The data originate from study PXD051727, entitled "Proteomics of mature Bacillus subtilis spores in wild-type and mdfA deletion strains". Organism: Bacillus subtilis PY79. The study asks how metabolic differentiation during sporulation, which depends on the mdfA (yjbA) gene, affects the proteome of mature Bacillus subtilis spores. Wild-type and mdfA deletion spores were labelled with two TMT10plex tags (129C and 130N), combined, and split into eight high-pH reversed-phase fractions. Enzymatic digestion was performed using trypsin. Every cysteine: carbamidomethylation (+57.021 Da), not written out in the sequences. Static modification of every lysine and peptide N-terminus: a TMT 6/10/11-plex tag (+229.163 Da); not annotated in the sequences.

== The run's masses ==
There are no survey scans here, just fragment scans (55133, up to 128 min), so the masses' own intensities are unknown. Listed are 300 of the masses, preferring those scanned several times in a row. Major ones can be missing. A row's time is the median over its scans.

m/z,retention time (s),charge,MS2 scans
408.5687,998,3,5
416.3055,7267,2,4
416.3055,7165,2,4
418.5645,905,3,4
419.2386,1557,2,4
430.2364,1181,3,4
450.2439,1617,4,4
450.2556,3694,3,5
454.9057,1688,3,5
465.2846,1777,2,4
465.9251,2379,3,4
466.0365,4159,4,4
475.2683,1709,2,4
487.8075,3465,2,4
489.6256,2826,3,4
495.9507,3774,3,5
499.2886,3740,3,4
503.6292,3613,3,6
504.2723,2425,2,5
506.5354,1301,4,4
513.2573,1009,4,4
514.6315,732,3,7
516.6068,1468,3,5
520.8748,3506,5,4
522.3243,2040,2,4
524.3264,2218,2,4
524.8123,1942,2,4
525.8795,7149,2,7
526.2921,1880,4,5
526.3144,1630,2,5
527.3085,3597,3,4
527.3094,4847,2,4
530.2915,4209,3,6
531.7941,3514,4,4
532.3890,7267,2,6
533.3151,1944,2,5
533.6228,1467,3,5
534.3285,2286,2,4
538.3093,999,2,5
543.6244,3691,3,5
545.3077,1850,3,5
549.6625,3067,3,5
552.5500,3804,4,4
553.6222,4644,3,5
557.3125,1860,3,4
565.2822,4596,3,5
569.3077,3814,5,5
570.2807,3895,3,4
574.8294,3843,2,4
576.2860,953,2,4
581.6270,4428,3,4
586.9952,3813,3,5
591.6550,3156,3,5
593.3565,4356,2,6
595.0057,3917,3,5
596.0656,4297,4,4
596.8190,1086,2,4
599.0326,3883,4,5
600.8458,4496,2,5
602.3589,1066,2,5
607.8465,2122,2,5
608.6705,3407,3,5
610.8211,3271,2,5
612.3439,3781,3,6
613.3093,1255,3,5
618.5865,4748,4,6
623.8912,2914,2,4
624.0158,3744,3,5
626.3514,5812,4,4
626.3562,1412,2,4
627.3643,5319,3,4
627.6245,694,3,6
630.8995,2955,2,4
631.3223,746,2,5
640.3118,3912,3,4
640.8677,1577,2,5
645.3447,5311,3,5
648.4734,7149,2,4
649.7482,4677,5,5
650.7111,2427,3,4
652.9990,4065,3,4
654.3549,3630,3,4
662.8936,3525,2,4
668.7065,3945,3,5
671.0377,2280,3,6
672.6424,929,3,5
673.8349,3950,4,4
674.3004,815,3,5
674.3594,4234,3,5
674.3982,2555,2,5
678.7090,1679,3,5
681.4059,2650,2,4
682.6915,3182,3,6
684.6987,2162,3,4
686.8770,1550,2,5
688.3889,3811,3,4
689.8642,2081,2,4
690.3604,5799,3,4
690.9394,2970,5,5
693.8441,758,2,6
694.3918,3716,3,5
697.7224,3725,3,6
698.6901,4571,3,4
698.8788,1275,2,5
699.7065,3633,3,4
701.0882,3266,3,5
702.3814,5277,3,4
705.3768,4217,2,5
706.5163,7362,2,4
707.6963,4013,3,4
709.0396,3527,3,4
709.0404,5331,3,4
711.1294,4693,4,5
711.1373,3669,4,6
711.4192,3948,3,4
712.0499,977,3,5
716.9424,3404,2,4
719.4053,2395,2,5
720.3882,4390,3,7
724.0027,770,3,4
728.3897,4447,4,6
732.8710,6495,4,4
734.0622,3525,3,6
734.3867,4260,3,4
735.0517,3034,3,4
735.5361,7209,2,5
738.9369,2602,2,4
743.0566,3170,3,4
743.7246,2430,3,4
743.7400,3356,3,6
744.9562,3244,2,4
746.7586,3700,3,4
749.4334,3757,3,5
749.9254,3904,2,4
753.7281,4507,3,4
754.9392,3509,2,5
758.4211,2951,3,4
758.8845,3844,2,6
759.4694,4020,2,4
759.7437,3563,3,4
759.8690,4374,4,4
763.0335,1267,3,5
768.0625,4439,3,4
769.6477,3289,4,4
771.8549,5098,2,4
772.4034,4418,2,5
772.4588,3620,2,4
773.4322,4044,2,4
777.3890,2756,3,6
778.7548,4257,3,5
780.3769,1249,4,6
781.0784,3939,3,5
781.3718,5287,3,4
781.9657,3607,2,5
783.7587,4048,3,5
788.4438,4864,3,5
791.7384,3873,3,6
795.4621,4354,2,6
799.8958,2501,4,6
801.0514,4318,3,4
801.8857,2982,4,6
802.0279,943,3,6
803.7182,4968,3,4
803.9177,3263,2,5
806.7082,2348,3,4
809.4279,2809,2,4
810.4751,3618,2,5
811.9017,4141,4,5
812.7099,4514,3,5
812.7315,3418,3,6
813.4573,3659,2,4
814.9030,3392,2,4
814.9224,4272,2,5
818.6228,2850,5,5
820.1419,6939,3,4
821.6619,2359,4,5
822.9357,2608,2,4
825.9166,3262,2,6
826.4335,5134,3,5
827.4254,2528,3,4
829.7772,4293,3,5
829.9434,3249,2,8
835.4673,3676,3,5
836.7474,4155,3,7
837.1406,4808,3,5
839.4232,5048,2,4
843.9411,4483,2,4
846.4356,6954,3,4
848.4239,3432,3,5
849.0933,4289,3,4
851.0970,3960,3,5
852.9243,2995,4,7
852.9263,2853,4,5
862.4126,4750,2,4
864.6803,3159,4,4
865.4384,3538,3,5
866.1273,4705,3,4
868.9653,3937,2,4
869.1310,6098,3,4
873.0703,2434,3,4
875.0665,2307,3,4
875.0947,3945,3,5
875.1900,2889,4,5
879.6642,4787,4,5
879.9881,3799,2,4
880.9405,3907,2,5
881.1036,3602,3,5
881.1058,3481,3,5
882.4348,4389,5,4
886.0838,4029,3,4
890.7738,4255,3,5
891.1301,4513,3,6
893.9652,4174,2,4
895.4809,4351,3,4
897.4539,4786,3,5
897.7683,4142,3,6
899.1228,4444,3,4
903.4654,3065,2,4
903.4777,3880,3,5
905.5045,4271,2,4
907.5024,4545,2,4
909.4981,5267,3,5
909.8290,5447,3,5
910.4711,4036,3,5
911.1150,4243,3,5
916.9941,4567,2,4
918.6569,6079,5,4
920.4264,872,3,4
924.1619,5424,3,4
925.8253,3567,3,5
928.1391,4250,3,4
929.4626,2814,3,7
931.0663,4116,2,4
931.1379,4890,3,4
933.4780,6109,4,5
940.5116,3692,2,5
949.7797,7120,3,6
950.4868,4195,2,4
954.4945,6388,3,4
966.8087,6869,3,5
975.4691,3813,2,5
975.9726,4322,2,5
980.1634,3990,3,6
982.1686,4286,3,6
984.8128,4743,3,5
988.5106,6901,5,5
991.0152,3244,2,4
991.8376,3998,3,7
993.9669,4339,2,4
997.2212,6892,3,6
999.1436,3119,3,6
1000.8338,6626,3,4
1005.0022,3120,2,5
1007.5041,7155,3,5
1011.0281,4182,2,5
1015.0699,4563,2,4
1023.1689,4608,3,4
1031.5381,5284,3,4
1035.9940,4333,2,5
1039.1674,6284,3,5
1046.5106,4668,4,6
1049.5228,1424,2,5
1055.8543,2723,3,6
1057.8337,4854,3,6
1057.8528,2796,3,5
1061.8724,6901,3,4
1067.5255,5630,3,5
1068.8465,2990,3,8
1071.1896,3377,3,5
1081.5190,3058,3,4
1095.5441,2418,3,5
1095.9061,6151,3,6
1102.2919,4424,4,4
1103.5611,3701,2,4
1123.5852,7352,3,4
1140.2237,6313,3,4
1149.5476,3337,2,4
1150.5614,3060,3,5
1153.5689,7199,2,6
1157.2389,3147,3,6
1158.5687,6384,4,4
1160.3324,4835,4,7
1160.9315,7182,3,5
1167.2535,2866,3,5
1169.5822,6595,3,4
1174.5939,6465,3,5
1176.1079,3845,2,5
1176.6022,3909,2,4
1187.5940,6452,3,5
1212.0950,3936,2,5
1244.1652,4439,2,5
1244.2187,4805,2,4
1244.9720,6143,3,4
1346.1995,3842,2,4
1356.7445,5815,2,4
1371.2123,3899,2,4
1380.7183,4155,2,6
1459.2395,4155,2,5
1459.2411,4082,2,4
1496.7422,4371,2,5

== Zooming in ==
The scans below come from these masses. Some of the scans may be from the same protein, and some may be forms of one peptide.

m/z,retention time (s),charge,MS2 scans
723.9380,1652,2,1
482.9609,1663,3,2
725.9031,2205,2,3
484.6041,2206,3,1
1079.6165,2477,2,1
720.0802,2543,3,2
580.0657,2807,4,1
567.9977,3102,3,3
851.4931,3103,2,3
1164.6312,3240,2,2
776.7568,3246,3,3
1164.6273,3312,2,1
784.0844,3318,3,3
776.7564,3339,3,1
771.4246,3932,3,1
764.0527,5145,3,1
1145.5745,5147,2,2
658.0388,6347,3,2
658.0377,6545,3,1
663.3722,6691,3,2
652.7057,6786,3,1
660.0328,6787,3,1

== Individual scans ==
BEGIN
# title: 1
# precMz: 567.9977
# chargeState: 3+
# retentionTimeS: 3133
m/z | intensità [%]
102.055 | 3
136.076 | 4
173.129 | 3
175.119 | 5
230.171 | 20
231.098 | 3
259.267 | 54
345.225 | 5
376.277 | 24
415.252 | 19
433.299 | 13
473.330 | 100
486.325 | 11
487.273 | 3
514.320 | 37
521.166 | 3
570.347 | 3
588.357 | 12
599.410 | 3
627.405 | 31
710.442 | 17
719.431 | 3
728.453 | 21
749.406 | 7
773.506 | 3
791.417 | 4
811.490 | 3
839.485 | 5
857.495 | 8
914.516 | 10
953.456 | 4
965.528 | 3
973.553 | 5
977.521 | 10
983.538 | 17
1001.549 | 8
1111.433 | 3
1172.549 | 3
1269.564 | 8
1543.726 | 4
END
Assigned peaks:
376.28  y(1)
473.33  y(2)
588.36  y(3)
415.25  b(2)
514.32  b(3)
627.41  b(4)
728.45  b(5)
857.50  b(6)
914.52  b(7)
1001.55  b(8)
570.35  y(3)-H2O
710.44  b(5)-H2O
839.49  b(6)-H2O
983.54  b(8)-H2O
486.33  a(3)
599.41  a(4)
973.55  a(8)
231.10  internal TE
102.06  imm E
230.17  tag ion
Peptide: GQVLTEGSIDPK - confident

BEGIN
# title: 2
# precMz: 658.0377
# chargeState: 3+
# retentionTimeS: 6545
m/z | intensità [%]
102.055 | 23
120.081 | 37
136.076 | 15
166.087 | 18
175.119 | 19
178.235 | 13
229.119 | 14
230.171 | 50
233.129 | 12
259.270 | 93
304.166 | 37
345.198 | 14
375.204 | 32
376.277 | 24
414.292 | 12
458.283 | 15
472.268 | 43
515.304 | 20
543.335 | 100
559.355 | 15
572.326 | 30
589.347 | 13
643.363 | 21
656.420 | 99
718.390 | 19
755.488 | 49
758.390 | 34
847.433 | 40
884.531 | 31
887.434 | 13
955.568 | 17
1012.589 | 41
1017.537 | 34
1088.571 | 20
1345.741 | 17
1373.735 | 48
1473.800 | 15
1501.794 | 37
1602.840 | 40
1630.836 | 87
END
Assigned peaks:
175.12  y(1)
589.35  y(4)
718.39  y(5)
847.43  y(6)
1017.54  y(8)
1088.57  y(9)
414.29  b(2)
543.34  b(3)
656.42  b(4)
755.49  b(5)
884.53  b(6)
955.57  b(7)
1012.59  b(8)
472.27  y(3)-H2O
572.33  y(4)-NH3
102.06  imm E
230.17  tag ion
Peptide: ALEIVEAGIEEVW(ox)IR - leaning

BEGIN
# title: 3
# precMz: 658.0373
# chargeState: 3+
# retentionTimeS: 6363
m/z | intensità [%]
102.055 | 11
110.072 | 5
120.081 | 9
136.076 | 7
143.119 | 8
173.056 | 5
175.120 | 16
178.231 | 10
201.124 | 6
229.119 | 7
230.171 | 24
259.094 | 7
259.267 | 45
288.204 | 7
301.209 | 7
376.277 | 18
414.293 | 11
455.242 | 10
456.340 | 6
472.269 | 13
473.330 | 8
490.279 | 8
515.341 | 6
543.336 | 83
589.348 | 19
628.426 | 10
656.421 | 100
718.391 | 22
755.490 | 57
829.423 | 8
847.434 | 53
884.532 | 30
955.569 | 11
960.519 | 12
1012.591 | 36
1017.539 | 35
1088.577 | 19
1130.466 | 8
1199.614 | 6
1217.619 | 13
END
Assigned peaks:
175.12  y(1)
288.20  y(2)
490.28  y(3)
589.35  y(4)
718.39  y(5)
847.43  y(6)
960.52  y(7)
1017.54  y(8)
1088.58  y(9)
1217.62  y(10)
301.21  b(1)
414.29  b(2)
543.34  b(3)
656.42  b(4)
755.49  b(5)
884.53  b(6)
955.57  b(7)
1012.59  b(8)
472.27  y(3)-H2O
829.42  y(6)-H2O
1199.61  y(10)-H2O
515.34  a(3)
628.43  a(4)
201.12  internal VE-CO
229.12  internal VE
259.09  internal EE
102.06  imm E
230.17  tag ion
Peptide: ALEIVEAGIEEVW(ox)IR - fairly confident

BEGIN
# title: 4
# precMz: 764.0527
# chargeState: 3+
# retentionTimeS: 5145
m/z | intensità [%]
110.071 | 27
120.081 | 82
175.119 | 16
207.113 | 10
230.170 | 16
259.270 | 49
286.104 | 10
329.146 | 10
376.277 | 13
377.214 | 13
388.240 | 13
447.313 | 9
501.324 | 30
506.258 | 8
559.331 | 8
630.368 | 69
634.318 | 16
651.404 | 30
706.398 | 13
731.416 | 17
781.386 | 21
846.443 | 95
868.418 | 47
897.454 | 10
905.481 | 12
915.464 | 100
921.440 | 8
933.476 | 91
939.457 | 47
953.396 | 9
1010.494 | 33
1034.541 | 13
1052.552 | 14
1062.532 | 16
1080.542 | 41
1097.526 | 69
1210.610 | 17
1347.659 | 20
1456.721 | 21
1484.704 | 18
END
Assigned peaks:
175.12  y(1)
377.21  y(3)
506.26  y(4)
634.32  y(5)
781.39  y(6)
868.42  y(7)
939.46  y(8)
1010.49  y(9)
1097.53  y(10)
1210.61  y(11)
388.24  b(2)
501.32  b(3)
630.37  b(4)
731.42  b(5)
846.44  b(6)
933.48  b(7)
1080.54  b(8)
921.44  y(8)-H2O
915.46  b(7)-H2O
1062.53  b(8)-H2O
905.48  a(7)
1052.55  a(8)
120.08  imm F
230.17  tag ion
Peptide: ASLETDSFLSAASFQETTR - confident

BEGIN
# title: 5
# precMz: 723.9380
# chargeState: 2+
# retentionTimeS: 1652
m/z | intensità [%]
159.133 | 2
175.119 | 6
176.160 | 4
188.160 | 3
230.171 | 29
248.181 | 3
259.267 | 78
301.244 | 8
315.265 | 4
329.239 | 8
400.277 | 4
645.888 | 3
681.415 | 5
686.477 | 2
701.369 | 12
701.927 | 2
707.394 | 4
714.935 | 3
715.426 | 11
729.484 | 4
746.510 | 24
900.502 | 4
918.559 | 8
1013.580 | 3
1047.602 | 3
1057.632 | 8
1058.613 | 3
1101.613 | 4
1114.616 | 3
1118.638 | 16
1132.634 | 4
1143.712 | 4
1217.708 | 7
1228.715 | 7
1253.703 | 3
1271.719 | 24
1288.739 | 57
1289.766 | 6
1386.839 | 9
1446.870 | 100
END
Assigned peaks:
175.12  y(1)
746.51  y(4)
918.56  y(6)
1047.60  y(7)
1118.64  y(8)
329.24  b(1)
400.28  b(2)
701.37  b(5)
729.48  y(4)-NH3
1101.61  y(8)-NH3
301.24  a(1)
714.94  parent-H2O²⁺
715.43  parent-NH3²⁺
1446.87  parent
230.17  tag ion
Peptide: VAEGDKITR - confident

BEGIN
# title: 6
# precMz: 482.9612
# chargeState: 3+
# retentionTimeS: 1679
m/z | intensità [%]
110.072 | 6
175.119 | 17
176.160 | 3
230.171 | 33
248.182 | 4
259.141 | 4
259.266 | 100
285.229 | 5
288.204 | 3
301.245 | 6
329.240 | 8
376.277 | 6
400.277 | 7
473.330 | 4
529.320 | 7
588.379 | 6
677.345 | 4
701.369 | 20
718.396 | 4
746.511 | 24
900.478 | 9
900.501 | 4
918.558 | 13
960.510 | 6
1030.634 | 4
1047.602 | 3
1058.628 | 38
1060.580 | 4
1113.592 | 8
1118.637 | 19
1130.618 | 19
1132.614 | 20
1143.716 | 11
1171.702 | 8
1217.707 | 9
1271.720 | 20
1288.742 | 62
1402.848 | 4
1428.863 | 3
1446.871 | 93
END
The same neutral mass as scan 5, at another charge and at about the same time. Recurring here: scan 5's b(1), b(2), b(5), y(1), y(4), y(6), y(7) and y(8).
Assigned peaks:
175.12  y(1)
746.51  y(4)
918.56  y(6)
1047.60  y(7)
1118.64  y(8)
329.24  b(1)
400.28  b(2)
529.32  b(3)
701.37  b(5)
1058.63  b(6)
1171.70  b(7)
259.14  y(2)-NH3
301.25  a(1)
1030.63  a(6)
1143.72  a(7)
1446.87  parent
230.17  tag ion
Peptide: VAEGDKITR - confident

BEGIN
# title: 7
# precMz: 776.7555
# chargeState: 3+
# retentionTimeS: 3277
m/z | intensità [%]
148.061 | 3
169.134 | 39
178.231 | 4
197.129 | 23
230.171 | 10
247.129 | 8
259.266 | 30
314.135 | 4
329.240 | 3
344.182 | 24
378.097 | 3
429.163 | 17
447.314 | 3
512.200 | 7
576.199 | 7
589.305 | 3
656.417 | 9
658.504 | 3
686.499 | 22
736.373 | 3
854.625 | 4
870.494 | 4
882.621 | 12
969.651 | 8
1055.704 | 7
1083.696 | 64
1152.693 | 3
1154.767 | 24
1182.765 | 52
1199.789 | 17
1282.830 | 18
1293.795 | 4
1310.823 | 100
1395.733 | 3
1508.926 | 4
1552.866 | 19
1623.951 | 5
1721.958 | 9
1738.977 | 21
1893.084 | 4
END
Assigned peaks:
148.06  y(1)
247.13  y(2)
344.18  y(3)
329.24  b(1)
686.50  b(2)
882.62  b(4)
969.65  b(5)
1083.70  b(6)
1182.77  b(7)
1310.82  b(8)
1508.93  b(10)
1623.95  b(11)
1738.98  b(12)
1293.80  b(8)-NH3
1721.96  b(12)-NH3
658.50  a(2)
854.63  a(4)
1055.70  a(6)
1154.77  a(7)
1282.83  a(8)
169.13  internal PV-CO
197.13  internal PV
314.14  internal PTD
378.10  internal DDM(ox)
429.16  internal PTDD
576.20  internal PTDDM(ox)
230.17  tag ion
Peptide: VKPVSNVQPTDDM(ox)VPVE - confident

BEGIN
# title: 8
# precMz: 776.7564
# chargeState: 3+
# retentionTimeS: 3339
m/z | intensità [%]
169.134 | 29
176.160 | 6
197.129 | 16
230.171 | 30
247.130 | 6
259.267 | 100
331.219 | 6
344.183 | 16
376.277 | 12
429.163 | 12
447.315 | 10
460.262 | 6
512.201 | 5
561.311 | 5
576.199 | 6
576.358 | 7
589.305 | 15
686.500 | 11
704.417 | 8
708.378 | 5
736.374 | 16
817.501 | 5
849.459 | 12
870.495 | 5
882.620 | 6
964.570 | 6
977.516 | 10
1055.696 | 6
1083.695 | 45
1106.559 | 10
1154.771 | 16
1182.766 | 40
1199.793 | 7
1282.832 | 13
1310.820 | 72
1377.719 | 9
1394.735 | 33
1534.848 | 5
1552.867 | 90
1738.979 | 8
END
Same precursor as scan 7. The peaks in common include that scan's b(2), b(4), b(6), b(7), b(8), b(12), y(2) and y(3).
Assigned peaks:
247.13  y(2)
344.18  y(3)
686.50  b(2)
882.62  b(4)
1083.70  b(6)
1182.77  b(7)
1310.82  b(8)
1738.98  b(12)
1055.70  a(6)
1154.77  a(7)
1282.83  a(8)
429.16  internal PTDD
576.20  internal PTDDM(ox)
230.17  tag ion
Peptide: VKPVSNVQPTDDM(ox)VPVE - confident
Probable co-eluting peptide: TEEFLQEAK, charge 2, m/z 776.94; its peaks: y(1) 376.28, y(2) 447.32, b(2) 460.26, y(3) 576.36, b(3) 589.31, y(4) 704.42, b(4) 736.37, y(5) 817.50, b(5) 849.46, y(6) 964.57, b(6) 977.52, b(7) 1106.56

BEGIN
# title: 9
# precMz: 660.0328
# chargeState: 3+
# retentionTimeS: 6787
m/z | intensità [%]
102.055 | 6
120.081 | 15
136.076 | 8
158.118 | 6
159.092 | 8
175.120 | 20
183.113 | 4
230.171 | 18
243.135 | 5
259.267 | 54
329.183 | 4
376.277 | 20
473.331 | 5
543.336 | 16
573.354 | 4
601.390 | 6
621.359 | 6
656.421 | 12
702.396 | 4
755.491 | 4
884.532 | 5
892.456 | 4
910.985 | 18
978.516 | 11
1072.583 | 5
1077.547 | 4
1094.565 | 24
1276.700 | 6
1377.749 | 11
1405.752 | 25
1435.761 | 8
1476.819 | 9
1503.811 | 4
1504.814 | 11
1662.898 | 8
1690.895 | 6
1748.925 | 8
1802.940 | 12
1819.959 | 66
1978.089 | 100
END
Relative to scan 3, this peptide measures about 5.99 Da heavier. Recurring here: scan 3's b(3), b(4), b(5) and y(1).
Assigned peaks:
175.12  y(1)
573.35  y(4)
702.40  y(5)
1072.58  y(9)
1435.76  y(12)
543.34  b(3)
656.42  b(4)
755.49  b(5)
1276.70  b(10)
1405.75  b(11)
1504.81  b(12)
1690.90  b(13)
1377.75  a(11)
1476.82  a(12)
1662.90  a(13)
1978.09  parent
102.06  imm E
159.09  imm W
230.17  tag ion
Peptide: ALEIVEAGIEEVWIR and a sodium ion in place of a proton (+21.982 Da), position not fixed by the fragments - fairly confident

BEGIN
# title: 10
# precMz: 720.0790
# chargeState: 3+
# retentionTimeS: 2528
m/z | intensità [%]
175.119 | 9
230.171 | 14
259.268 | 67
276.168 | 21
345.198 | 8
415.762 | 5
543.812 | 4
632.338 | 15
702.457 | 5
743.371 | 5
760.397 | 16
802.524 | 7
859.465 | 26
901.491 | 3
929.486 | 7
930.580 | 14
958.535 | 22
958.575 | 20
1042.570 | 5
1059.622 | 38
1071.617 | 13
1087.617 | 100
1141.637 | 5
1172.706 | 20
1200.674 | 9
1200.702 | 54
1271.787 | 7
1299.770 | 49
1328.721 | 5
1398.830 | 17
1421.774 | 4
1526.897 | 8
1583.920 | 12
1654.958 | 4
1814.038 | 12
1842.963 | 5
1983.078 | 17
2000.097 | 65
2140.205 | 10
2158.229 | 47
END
Assigned peaks:
175.12  y(1)
276.17  y(2)
632.34  y(6)
760.40  y(7)
859.47  y(8)
958.54  y(9)
1071.62  y(10)
1328.72  y(12)
1814.04  y(14)
345.20  b(1)
702.46  b(2)
415.76  b(3)²⁺
958.58  b(4)
1087.62  b(5)
1200.70  b(6)
1299.77  b(7)
1398.83  b(8)
1526.90  b(9)
1583.92  b(10)
1654.96  b(11)
743.37  y(7)-NH3
802.52  a(3)
930.58  a(4)
1059.62  a(5)
1172.71  a(6)
2158.23  parent
230.17  tag ion
Peptide: DKQQEIVVQGAVETR - confident

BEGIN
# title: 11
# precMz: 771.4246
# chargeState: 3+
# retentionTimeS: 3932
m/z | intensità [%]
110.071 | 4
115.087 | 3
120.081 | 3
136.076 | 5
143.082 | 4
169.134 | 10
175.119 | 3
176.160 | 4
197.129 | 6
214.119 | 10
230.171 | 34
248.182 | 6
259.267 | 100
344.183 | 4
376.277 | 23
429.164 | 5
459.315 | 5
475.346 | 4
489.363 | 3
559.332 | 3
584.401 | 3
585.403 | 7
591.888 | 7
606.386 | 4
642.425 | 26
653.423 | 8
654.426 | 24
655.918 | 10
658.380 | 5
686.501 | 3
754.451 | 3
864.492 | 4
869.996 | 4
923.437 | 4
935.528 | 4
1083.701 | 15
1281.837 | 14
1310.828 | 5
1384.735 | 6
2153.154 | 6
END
Against scan 7, the neutral mass is about 15.99 Da lighter. Shared peaks include scan 7's b(2), b(6), b(8) and y(3).
Assigned peaks:
344.18  y(3)
686.50  b(2)
1083.70  b(6)
591.89  b(7)²⁺
1310.83  b(8)
655.92  b(8)²⁺
870.00  b(12)²⁺
230.17  tag ion
Peptide: VKPVSNVQPTDDMVPVE - fairly confident

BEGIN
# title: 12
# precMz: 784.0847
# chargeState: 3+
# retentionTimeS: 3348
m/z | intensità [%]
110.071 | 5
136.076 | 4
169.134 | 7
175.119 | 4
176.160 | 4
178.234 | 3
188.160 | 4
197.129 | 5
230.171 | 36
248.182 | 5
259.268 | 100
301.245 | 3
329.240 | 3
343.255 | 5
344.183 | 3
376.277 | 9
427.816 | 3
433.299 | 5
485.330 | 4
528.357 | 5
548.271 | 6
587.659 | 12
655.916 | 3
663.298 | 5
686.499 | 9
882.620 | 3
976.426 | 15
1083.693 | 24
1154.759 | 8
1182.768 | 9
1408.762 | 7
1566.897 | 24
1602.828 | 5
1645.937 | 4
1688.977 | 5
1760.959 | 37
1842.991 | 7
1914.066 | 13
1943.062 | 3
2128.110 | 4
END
Against scan 8, this peptide measures about 21.98 Da heavier. Recurring here: scan 8's b(2), b(4), b(6), b(7) and y(3). Moved by the same mass: that scan's b(12) to 1760.96.
Assigned peaks:
344.18  y(3)
329.24  b(1)
686.50  b(2)
882.62  b(4)
485.33  b(5)²⁺
1083.69  b(6)
1182.77  b(7)
655.92  b(8)²⁺
1645.94  b(11)
1760.96  b(12)
976.43  y(9)-CH4SO
433.30  b(4)-NH3²⁺
1943.06  b(14)-CH4SO
301.25  a(1)
230.17  tag ion
Peptide: VKPVSNVQPTDDM(ox)VPVE + a sodium ion in place of a proton (+21.982 Da) (site open) - fairly confident

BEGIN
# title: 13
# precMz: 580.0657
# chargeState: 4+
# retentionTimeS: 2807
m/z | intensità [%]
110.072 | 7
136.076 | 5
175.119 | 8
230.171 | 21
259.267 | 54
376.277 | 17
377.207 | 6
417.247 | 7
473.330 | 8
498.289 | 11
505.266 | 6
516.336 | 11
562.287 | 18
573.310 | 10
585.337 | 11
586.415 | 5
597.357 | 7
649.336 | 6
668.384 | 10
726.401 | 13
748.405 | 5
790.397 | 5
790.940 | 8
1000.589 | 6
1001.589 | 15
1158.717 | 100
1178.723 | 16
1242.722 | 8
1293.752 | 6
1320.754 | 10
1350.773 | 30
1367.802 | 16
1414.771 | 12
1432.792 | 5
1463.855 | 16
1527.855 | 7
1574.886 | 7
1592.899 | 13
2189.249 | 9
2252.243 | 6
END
Assigned peaks:
175.12  y(1)
649.34  y(5)
748.41  y(6)
1242.72  y(8)
1414.77  y(10)
1527.86  y(11)
377.21  b(1)
505.27  b(2)
562.29  b(3)
790.40  b(5)
1432.79  b(9)
585.34  y(5)-CH4SO
1178.72  y(8)-CH4SO
1293.75  y(9)-CH4SO
1350.77  y(10)-CH4SO
1463.86  y(11)-CH4SO
1592.90  y(12)-CH4SO
498.29  b(3)-CH4SO
597.36  b(4)-CH4SO
726.40  b(5)-CH4SO
110.07  imm H
230.17  tag ion
Peptide: M(ox)QGVEIGDKHVEVM(ox)VR - confident

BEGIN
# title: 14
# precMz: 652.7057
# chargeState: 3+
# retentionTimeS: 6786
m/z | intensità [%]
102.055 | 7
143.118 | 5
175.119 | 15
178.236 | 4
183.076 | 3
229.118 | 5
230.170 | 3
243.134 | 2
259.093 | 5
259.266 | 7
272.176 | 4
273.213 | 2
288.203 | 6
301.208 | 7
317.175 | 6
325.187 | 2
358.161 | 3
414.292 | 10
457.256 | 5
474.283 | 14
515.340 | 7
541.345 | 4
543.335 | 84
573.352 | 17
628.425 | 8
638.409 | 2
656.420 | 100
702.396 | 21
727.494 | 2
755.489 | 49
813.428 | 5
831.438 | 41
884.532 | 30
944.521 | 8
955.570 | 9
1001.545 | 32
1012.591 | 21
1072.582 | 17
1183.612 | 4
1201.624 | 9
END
Relative to scan 3, the neutral mass is about 15.99 Da lighter. The peaks in common include scan 3's b(3), b(4), b(5), b(6), b(7), b(8), y(1) and y(2). Moved by the same mass: that scan's y(3) to 474.28, y(4) to 573.35, y(5) to 702.40, y(6) to 831.44, y(7) to 944.52.
Assigned peaks:
175.12  y(1)
288.20  y(2)
474.28  y(3)
573.35  y(4)
702.40  y(5)
831.44  y(6)
944.52  y(7)
1001.55  y(8)
1072.58  y(9)
1201.62  y(10)
301.21  b(1)
414.29  b(2)
543.34  b(3)
656.42  b(4)
755.49  b(5)
884.53  b(6)
955.57  b(7)
1012.59  b(8)
457.26  y(3)-NH3
813.43  y(6)-H2O
1183.61  y(10)-H2O
638.41  b(4)-H2O
273.21  a(1)
515.34  a(3)
628.43  a(4)
727.49  a(5)
229.12  internal VE
243.13  internal LE
259.09  internal EE
358.16  internal EEV
102.06  imm E
230.17  tag ion
Peptide: ALEIVEAGIEEVWIR - confident

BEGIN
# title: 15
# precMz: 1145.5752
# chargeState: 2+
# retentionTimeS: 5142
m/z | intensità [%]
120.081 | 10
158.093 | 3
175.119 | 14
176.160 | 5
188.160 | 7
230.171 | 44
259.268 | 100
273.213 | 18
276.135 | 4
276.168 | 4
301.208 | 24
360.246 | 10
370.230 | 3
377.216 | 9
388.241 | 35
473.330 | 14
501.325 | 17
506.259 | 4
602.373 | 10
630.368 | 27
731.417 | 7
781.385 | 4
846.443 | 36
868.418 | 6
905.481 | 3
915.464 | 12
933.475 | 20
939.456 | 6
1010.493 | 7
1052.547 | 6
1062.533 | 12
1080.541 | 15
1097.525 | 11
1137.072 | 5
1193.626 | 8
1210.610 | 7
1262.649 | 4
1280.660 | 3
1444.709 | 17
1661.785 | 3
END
Same neutral mass as scan 4, in a different charge state and at about the same time. Shared peaks include scan 4's y(3), y(4), y(6), y(7), y(8), y(9), y(10) and y(11).
Assigned peaks:
175.12  y(1)
276.17  y(2)
377.22  y(3)
506.26  y(4)
781.39  y(6)
868.42  y(7)
939.46  y(8)
1010.49  y(9)
1097.53  y(10)
1210.61  y(11)
1444.71  y(13)
301.21  b(1)
388.24  b(2)
501.33  b(3)
630.37  b(4)
731.42  b(5)
846.44  b(6)
933.48  b(7)
1080.54  b(8)
1193.63  b(9)
1280.66  b(10)
158.09  y(1)-NH3
370.23  b(2)-H2O
915.46  b(7)-H2O
1062.53  b(8)-H2O
1262.65  b(10)-H2O
273.21  a(1)
360.25  a(2)
473.33  a(3)
602.37  a(4)
905.48  a(7)
1052.55  a(8)
1137.07  parent-NH3²⁺
276.14  internal FQ
120.08  imm F
230.17  tag ion
Peptide: ASLETDSFLSAASFQETTR - confident

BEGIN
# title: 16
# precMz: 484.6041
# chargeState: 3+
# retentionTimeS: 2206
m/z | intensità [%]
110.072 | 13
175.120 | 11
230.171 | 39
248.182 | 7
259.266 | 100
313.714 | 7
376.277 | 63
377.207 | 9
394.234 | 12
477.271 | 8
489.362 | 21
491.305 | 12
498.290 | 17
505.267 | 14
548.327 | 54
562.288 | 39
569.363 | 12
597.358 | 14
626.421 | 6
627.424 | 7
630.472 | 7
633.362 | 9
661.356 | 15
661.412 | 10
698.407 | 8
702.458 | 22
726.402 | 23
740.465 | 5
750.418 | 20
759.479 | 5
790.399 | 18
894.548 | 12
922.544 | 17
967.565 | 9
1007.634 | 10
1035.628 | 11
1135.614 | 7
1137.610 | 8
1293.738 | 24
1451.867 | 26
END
Assigned peaks:
376.28  y(1)
491.31  y(2)
548.33  y(3)
661.41  y(4)
377.21  b(1)
505.27  b(2)
562.29  b(3)
661.36  b(4)
790.40  b(5)
498.29  b(3)-CH4SO
597.36  b(4)-CH4SO
726.40  b(5)-CH4SO
477.27  a(2)
633.36  a(4)
230.17  tag ion
Peptide: M(ox)QGVEIGDK isolated at M+1 - confident

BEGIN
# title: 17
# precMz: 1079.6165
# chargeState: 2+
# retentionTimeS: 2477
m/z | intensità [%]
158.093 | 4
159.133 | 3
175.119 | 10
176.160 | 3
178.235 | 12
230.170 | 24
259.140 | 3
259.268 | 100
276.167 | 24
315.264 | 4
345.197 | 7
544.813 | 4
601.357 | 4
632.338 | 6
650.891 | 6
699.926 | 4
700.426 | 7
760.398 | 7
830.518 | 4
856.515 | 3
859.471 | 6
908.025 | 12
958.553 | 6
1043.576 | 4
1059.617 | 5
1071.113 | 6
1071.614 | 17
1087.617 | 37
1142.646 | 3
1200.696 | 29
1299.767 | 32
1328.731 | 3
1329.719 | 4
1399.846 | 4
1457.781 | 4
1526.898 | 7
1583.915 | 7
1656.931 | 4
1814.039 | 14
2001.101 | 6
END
Same neutral mass as scan 10, at another charge. Recurring here: that scan's y(1), y(2), y(6), y(7), y(8), y(10), y(12) and y(14).
Assigned peaks:
175.12  y(1)
276.17  y(2)
632.34  y(6)
760.40  y(7)
859.47  y(8)
1071.61  y(10)
1328.73  y(12)
1814.04  y(14)
345.20  b(1)
830.52  b(3)
1087.62  b(5)
1200.70  b(6)
1299.77  b(7)
699.93  b(8)²⁺
1526.90  b(9)
1583.92  b(10)
158.09  y(1)-NH3
259.14  y(2)-NH3
1059.62  a(5)
1071.11  parent-NH3²⁺
230.17  tag ion
Peptide: DKQQEIVVQGAVETR - confident

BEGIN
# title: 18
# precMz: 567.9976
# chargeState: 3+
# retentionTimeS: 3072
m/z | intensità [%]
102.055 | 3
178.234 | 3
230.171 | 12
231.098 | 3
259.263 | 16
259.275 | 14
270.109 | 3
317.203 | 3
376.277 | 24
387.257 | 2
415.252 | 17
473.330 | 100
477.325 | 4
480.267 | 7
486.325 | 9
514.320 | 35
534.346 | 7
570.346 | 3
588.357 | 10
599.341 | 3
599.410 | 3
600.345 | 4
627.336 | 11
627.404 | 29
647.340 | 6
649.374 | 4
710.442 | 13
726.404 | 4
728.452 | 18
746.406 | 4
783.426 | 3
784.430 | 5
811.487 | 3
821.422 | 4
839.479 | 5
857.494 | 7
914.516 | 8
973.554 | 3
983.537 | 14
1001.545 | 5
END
Same precursor as scan 1. The peaks in common include that scan's b(4), b(5), b(6), b(7), b(8), y(1), y(2) and y(3).
Assigned peaks:
376.28  y(1)
473.33  y(2)
588.36  y(3)
415.25  b(2)
514.32  b(3)
627.40  b(4)
728.45  b(5)
857.49  b(6)
914.52  b(7)
1001.55  b(8)
570.35  y(3)-H2O
710.44  b(5)-H2O
839.48  b(6)-H2O
983.54  b(8)-H2O
387.26  a(2)
486.33  a(3)
599.41  a(4)
973.55  a(8)
231.10  internal TE
102.06  imm E
230.17  tag ion
Peptide: GQVLTEGSIDPK - confident
Probable co-eluting peptide: SYFVGPGDNGTK, charge 3, m/z 567.30; its peaks: y(2) 477.33, b(2) 480.27, y(3) 534.35, b(3) 627.34, b(4) 726.40, b(5) 783.43

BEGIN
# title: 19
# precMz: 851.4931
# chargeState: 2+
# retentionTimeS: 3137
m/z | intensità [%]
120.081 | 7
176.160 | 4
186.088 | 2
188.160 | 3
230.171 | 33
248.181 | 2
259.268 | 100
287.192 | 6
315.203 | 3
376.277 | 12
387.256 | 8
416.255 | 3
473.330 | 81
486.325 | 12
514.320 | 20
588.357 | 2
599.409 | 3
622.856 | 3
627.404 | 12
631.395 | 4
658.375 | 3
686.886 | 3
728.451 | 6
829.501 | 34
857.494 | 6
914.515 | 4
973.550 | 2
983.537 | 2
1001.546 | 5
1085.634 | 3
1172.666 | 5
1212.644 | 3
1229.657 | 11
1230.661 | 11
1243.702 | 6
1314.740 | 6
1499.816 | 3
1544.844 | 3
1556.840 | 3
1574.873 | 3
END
The same neutral mass as scan 1, in a different charge state and at about the same time. Shared peaks include scan 1's b(4), b(5), b(6), b(7), b(8), y(1), y(2) and y(3).
Assigned peaks:
376.28  y(1)
473.33  y(2)
588.36  y(3)
287.19  b(1)
514.32  b(3)
627.40  b(4)
728.45  b(5)
857.49  b(6)
914.52  b(7)
1001.55  b(8)
1229.66  b(10)
983.54  b(8)-H2O
1212.64  b(10)-NH3
387.26  a(2)
486.33  a(3)
599.41  a(4)
829.50  a(6)
973.55  a(8)
230.17  tag ion
1230.66  b(10)+i
Peptide: GQVLTEGSIDPK - confident

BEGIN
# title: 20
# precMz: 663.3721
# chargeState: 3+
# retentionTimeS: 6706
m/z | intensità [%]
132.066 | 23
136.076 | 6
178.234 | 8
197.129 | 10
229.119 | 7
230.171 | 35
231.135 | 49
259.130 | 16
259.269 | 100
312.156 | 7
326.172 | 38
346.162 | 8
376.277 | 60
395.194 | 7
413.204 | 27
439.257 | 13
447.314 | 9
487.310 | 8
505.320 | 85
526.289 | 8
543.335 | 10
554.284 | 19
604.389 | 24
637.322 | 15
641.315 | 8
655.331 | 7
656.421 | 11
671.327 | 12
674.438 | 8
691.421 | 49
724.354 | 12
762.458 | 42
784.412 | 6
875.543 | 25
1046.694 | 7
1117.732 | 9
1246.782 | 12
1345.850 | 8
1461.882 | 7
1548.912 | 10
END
Assigned peaks: none made
Peptide: no peptide assigned

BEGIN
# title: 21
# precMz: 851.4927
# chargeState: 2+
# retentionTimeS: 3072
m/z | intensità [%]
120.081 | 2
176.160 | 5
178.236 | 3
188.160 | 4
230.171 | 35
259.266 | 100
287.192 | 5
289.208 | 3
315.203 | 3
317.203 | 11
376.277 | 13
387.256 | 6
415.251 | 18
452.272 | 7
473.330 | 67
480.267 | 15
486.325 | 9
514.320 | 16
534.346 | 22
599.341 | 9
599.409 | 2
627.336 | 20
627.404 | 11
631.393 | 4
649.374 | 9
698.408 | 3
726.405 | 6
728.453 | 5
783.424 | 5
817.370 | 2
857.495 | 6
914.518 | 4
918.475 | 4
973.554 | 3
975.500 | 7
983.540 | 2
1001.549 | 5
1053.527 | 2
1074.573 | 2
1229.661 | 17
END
The same neutral mass as scan 18, at another charge and at about the same time. Recurring here: that scan's b(3), b(4), b(5), b(6), b(7), b(8), y(1) and y(2).
Assigned peaks:
376.28  y(1)
473.33  y(2)
287.19  b(1)
415.25  b(2)
514.32  b(3)
627.40  b(4)
728.45  b(5)
857.50  b(6)
914.52  b(7)
1001.55  b(8)
1229.66  b(10)
983.54  b(8)-H2O
387.26  a(2)
486.33  a(3)
599.41  a(4)
973.55  a(8)
230.17  tag ion
Peptide: GQVLTEGSIDPK - confident

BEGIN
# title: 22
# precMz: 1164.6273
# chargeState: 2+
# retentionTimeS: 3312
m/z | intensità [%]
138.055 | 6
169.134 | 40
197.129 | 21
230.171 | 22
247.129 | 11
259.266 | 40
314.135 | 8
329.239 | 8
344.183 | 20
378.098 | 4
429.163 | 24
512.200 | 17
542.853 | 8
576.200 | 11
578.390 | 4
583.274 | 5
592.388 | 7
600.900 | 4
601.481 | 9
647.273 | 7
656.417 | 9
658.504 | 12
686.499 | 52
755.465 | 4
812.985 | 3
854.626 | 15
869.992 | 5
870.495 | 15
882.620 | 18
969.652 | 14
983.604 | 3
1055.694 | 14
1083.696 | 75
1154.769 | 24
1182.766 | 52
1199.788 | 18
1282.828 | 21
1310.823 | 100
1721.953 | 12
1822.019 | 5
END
Same neutral mass as scan 7, at another charge. Shared peaks include that scan's b(2), b(4), b(5), b(6), b(7), b(8), y(2) and y(3).
Assigned peaks:
247.13  y(2)
344.18  y(3)
329.24  b(1)
686.50  b(2)
882.62  b(4)
969.65  b(5)
1083.70  b(6)
1182.77  b(7)
1310.82  b(8)
869.99  b(12)²⁺
1721.95  b(12)-NH3
1822.02  b(13)-CH4SO
658.50  a(2)
854.63  a(4)
1055.69  a(6)
1154.77  a(7)
1282.83  a(8)
169.13  internal PV-CO
197.13  internal PV
314.14  internal PTD
378.10  internal DDM(ox)
429.16  internal PTDD
576.20  internal PTDDM(ox)
230.17  tag ion
Peptide: VKPVSNVQPTDDM(ox)VPVE - confident

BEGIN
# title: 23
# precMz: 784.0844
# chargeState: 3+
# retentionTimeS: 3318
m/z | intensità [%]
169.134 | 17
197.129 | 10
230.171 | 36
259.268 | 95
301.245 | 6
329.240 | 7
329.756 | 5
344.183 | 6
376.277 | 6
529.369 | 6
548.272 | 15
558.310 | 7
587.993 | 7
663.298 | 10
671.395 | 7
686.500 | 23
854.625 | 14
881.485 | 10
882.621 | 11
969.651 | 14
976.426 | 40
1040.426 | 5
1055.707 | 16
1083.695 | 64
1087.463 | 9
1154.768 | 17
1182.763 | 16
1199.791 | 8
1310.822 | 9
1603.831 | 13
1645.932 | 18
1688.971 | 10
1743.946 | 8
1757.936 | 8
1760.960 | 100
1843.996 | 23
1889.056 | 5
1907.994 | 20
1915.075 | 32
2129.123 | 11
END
Same precursor as scan 12 and at about the same time. The peaks in common include scan 12's b(1), b(2), b(4), b(6), b(7), b(11), b(12) and y(3).
Assigned peaks:
344.18  y(3)
1040.43  y(9)
329.24  b(1)
686.50  b(2)
882.62  b(4)
969.65  b(5)
1083.70  b(6)
1182.76  b(7)
1310.82  b(8)
1645.93  b(11)
1760.96  b(12)
1907.99  b(13)
976.43  y(9)-CH4SO
1743.95  b(12)-NH3
1844.00  b(13)-CH4SO
301.25  a(1)
854.63  a(4)
1055.71  a(6)
1154.77  a(7)
169.13  internal PV-CO
197.13  internal PV
230.17  tag ion
Peptide: VKPVSNVQPTDDM(ox)VPVE with a sodium ion in place of a proton (+21.982 Da); the site is not settled - fairly confident

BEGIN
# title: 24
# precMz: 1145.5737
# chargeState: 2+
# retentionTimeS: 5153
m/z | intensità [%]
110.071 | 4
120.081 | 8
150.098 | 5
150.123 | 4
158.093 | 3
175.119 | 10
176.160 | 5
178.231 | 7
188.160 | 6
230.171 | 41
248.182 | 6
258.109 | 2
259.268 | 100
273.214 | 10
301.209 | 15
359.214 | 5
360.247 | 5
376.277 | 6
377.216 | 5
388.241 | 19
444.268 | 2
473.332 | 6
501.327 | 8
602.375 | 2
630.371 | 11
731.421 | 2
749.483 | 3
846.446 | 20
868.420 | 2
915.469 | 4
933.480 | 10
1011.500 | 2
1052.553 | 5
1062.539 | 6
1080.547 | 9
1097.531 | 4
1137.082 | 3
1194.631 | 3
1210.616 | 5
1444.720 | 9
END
The same precursor as scan 15 and at about the same time. Recurring here: scan 15's b(7), b(8), y(1), y(3), y(7), y(10), y(11) and y(13).
Assigned peaks:
175.12  y(1)
377.22  y(3)
868.42  y(7)
1097.53  y(10)
1210.62  y(11)
1444.72  y(13)
301.21  b(1)
388.24  b(2)
501.33  b(3)
630.37  b(4)
731.42  b(5)
846.45  b(6)
933.48  b(7)
1080.55  b(8)
158.09  y(1)-NH3
915.47  b(7)-H2O
1062.54  b(8)-H2O
273.21  a(1)
360.25  a(2)
473.33  a(3)
602.38  a(4)
1052.55  a(8)
258.11  internal QE
120.08  imm F
230.17  tag ion
Peptide: ASLETDSFLSAASFQETTR - confident

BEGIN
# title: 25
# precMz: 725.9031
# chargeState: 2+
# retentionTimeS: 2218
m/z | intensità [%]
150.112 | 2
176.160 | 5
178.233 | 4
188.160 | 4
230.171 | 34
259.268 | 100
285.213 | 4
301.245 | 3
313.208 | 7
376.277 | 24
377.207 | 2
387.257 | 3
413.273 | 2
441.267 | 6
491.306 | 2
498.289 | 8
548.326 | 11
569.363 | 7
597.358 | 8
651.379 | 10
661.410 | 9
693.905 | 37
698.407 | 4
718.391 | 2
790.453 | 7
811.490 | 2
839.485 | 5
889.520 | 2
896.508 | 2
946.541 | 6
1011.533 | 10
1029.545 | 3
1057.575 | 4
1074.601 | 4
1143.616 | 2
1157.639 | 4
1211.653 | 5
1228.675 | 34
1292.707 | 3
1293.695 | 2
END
Relative to scan 13, this peptide measures about 866.44 Da lighter. Recurring here: scan 13's b(1). Moved by the same mass: scan 13's y(8) to 376.28 (y(1) here), y(10) to 548.33 (y(3) here), y(11) to 661.41 (y(4) here).
Assigned peaks:
376.28  y(1)
491.31  y(2)
548.33  y(3)
661.41  y(4)
790.45  y(5)
889.52  y(6)
946.54  y(7)
1074.60  y(8)
377.21  b(1)
1057.58  y(8)-NH3
441.27  b(2)-CH4SO
498.29  b(3)-CH4SO
597.36  b(4)-CH4SO
839.49  b(6)-CH4SO
896.51  b(7)-CH4SO
1011.53  b(8)-CH4SO
693.91  parent-CH4SO²⁺
230.17  tag ion
Peptide: M(ox)QGVEIGDK - confident

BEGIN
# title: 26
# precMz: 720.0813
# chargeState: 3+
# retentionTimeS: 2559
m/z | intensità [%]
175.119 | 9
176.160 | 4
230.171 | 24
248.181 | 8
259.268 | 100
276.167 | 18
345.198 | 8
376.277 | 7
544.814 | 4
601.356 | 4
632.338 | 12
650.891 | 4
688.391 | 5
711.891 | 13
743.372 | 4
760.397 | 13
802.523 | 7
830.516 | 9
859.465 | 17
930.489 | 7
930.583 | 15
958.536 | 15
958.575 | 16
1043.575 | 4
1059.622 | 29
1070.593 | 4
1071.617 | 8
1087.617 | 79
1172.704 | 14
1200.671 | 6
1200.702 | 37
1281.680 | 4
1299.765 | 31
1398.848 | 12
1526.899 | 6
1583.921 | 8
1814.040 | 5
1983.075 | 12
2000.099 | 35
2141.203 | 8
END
The same neutral mass as scan 17, at another charge. The peaks in common include that scan's b(10), y(1), y(2), y(6), y(7), y(8), y(10) and y(14).
Assigned peaks:
175.12  y(1)
276.17  y(2)
632.34  y(6)
760.40  y(7)
859.47  y(8)
958.54  y(9)
1071.62  y(10)
1200.67  y(11)
1814.04  y(14)
345.20  b(1)
830.52  b(3)
958.58  b(4)
1087.62  b(5)
1200.70  b(6)
1299.77  b(7)
1398.85  b(8)
1526.90  b(9)
1583.92  b(10)
743.37  y(7)-NH3
1070.59  b(5)-NH3
802.52  a(3)
930.58  a(4)
1059.62  a(5)
1172.70  a(6)
230.17  tag ion
Peptide: DKQQEIVVQGAVETR - confident

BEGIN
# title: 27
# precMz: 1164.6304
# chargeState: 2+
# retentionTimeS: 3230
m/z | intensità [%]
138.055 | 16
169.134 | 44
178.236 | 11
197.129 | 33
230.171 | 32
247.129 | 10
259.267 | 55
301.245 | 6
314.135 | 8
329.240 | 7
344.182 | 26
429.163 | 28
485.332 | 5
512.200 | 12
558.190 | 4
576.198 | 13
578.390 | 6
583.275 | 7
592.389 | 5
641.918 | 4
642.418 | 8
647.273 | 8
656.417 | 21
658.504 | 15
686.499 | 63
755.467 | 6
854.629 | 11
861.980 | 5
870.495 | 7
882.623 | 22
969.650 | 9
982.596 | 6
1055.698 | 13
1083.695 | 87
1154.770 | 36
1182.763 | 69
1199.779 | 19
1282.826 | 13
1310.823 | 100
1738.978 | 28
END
The same neutral mass as scan 8, in a different charge state, but 2 min earlier. The peaks in common include that scan's b(2), b(4), b(6), b(7), b(8), b(12), y(2) and y(3).
Assigned peaks:
247.13  y(2)
344.18  y(3)
329.24  b(1)
686.50  b(2)
882.62  b(4)
969.65  b(5)
1083.70  b(6)
1182.76  b(7)
1310.82  b(8)
1738.98  b(12)
301.25  a(1)
658.50  a(2)
854.63  a(4)
1055.70  a(6)
1154.77  a(7)
1282.83  a(8)
169.13  internal PV-CO
197.13  internal PV
314.14  internal PTD
429.16  internal PTDD
576.20  internal PTDDM(ox)
230.17  tag ion
Peptide: VKPVSNVQPTDDM(ox)VPVE - confident

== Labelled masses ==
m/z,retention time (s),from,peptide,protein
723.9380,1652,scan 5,VAEGDKITR,rpoC
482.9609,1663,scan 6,VAEGDKITR,rpoC
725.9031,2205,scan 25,M(ox)QGVEIGDK,rpoC
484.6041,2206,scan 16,M(ox)QGVEIGDK isolated at M+1,rpoC
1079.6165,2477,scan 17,DKQQEIVVQGAVETR,rpoC
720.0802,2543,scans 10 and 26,DKQQEIVVQGAVETR,rpoC
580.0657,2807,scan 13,M(ox)QGVEIGDKHVEVM(ox)VR,rpoC
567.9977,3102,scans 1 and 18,GQVLTEGSIDPK,rpoC
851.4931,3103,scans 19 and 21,GQVLTEGSIDPK,rpoC
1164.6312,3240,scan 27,VKPVSNVQPTDDM(ox)VPVE,rpoC
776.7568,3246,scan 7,VKPVSNVQPTDDM(ox)VPVE,rpoC
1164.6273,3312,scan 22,VKPVSNVQPTDDM(ox)VPVE,rpoC
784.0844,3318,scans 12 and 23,"VKPVSNVQPTDDM(ox)VPVE plus a sodium ion in place of a proton (+21.982 Da), site not determined",rpoC
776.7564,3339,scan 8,VKPVSNVQPTDDM(ox)VPVE,rpoC
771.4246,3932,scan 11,VKPVSNVQPTDDMVPVE,rpoC
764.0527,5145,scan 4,ASLETDSFLSAASFQETTR,rpoC
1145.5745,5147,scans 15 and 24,ASLETDSFLSAASFQETTR,rpoC
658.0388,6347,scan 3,ALEIVEAGIEEVW(ox)IR,rpoC
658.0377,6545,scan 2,ALEIVEAGIEEVW(ox)IR (uncertain),"rpoC, if the peptide is right"
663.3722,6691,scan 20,no label,-
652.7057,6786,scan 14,ALEIVEAGIEEVWIR,rpoC
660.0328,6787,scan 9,ALEIVEAGIEEVWIR with a sodium ion in place of a proton (+21.982 Da) (unlocalised),rpoC

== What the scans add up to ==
- Scans 1, 3, 4, 5, 6, 7, 8, 9, 10, 11, 12, 13, 14, 15, 16, 17, 18, 19, 21, 22, 23, 24, 25, 26 and 27: 8 peptides of DNA-directed RNA polymerase subunit beta' (rpoC, P37871). These scans cover residues 873-887, 986-1000, 1012-1032, 1057-1072, 1126-1144 and 1183-1199 of its 1199 residues. Scan 2 may belong here too.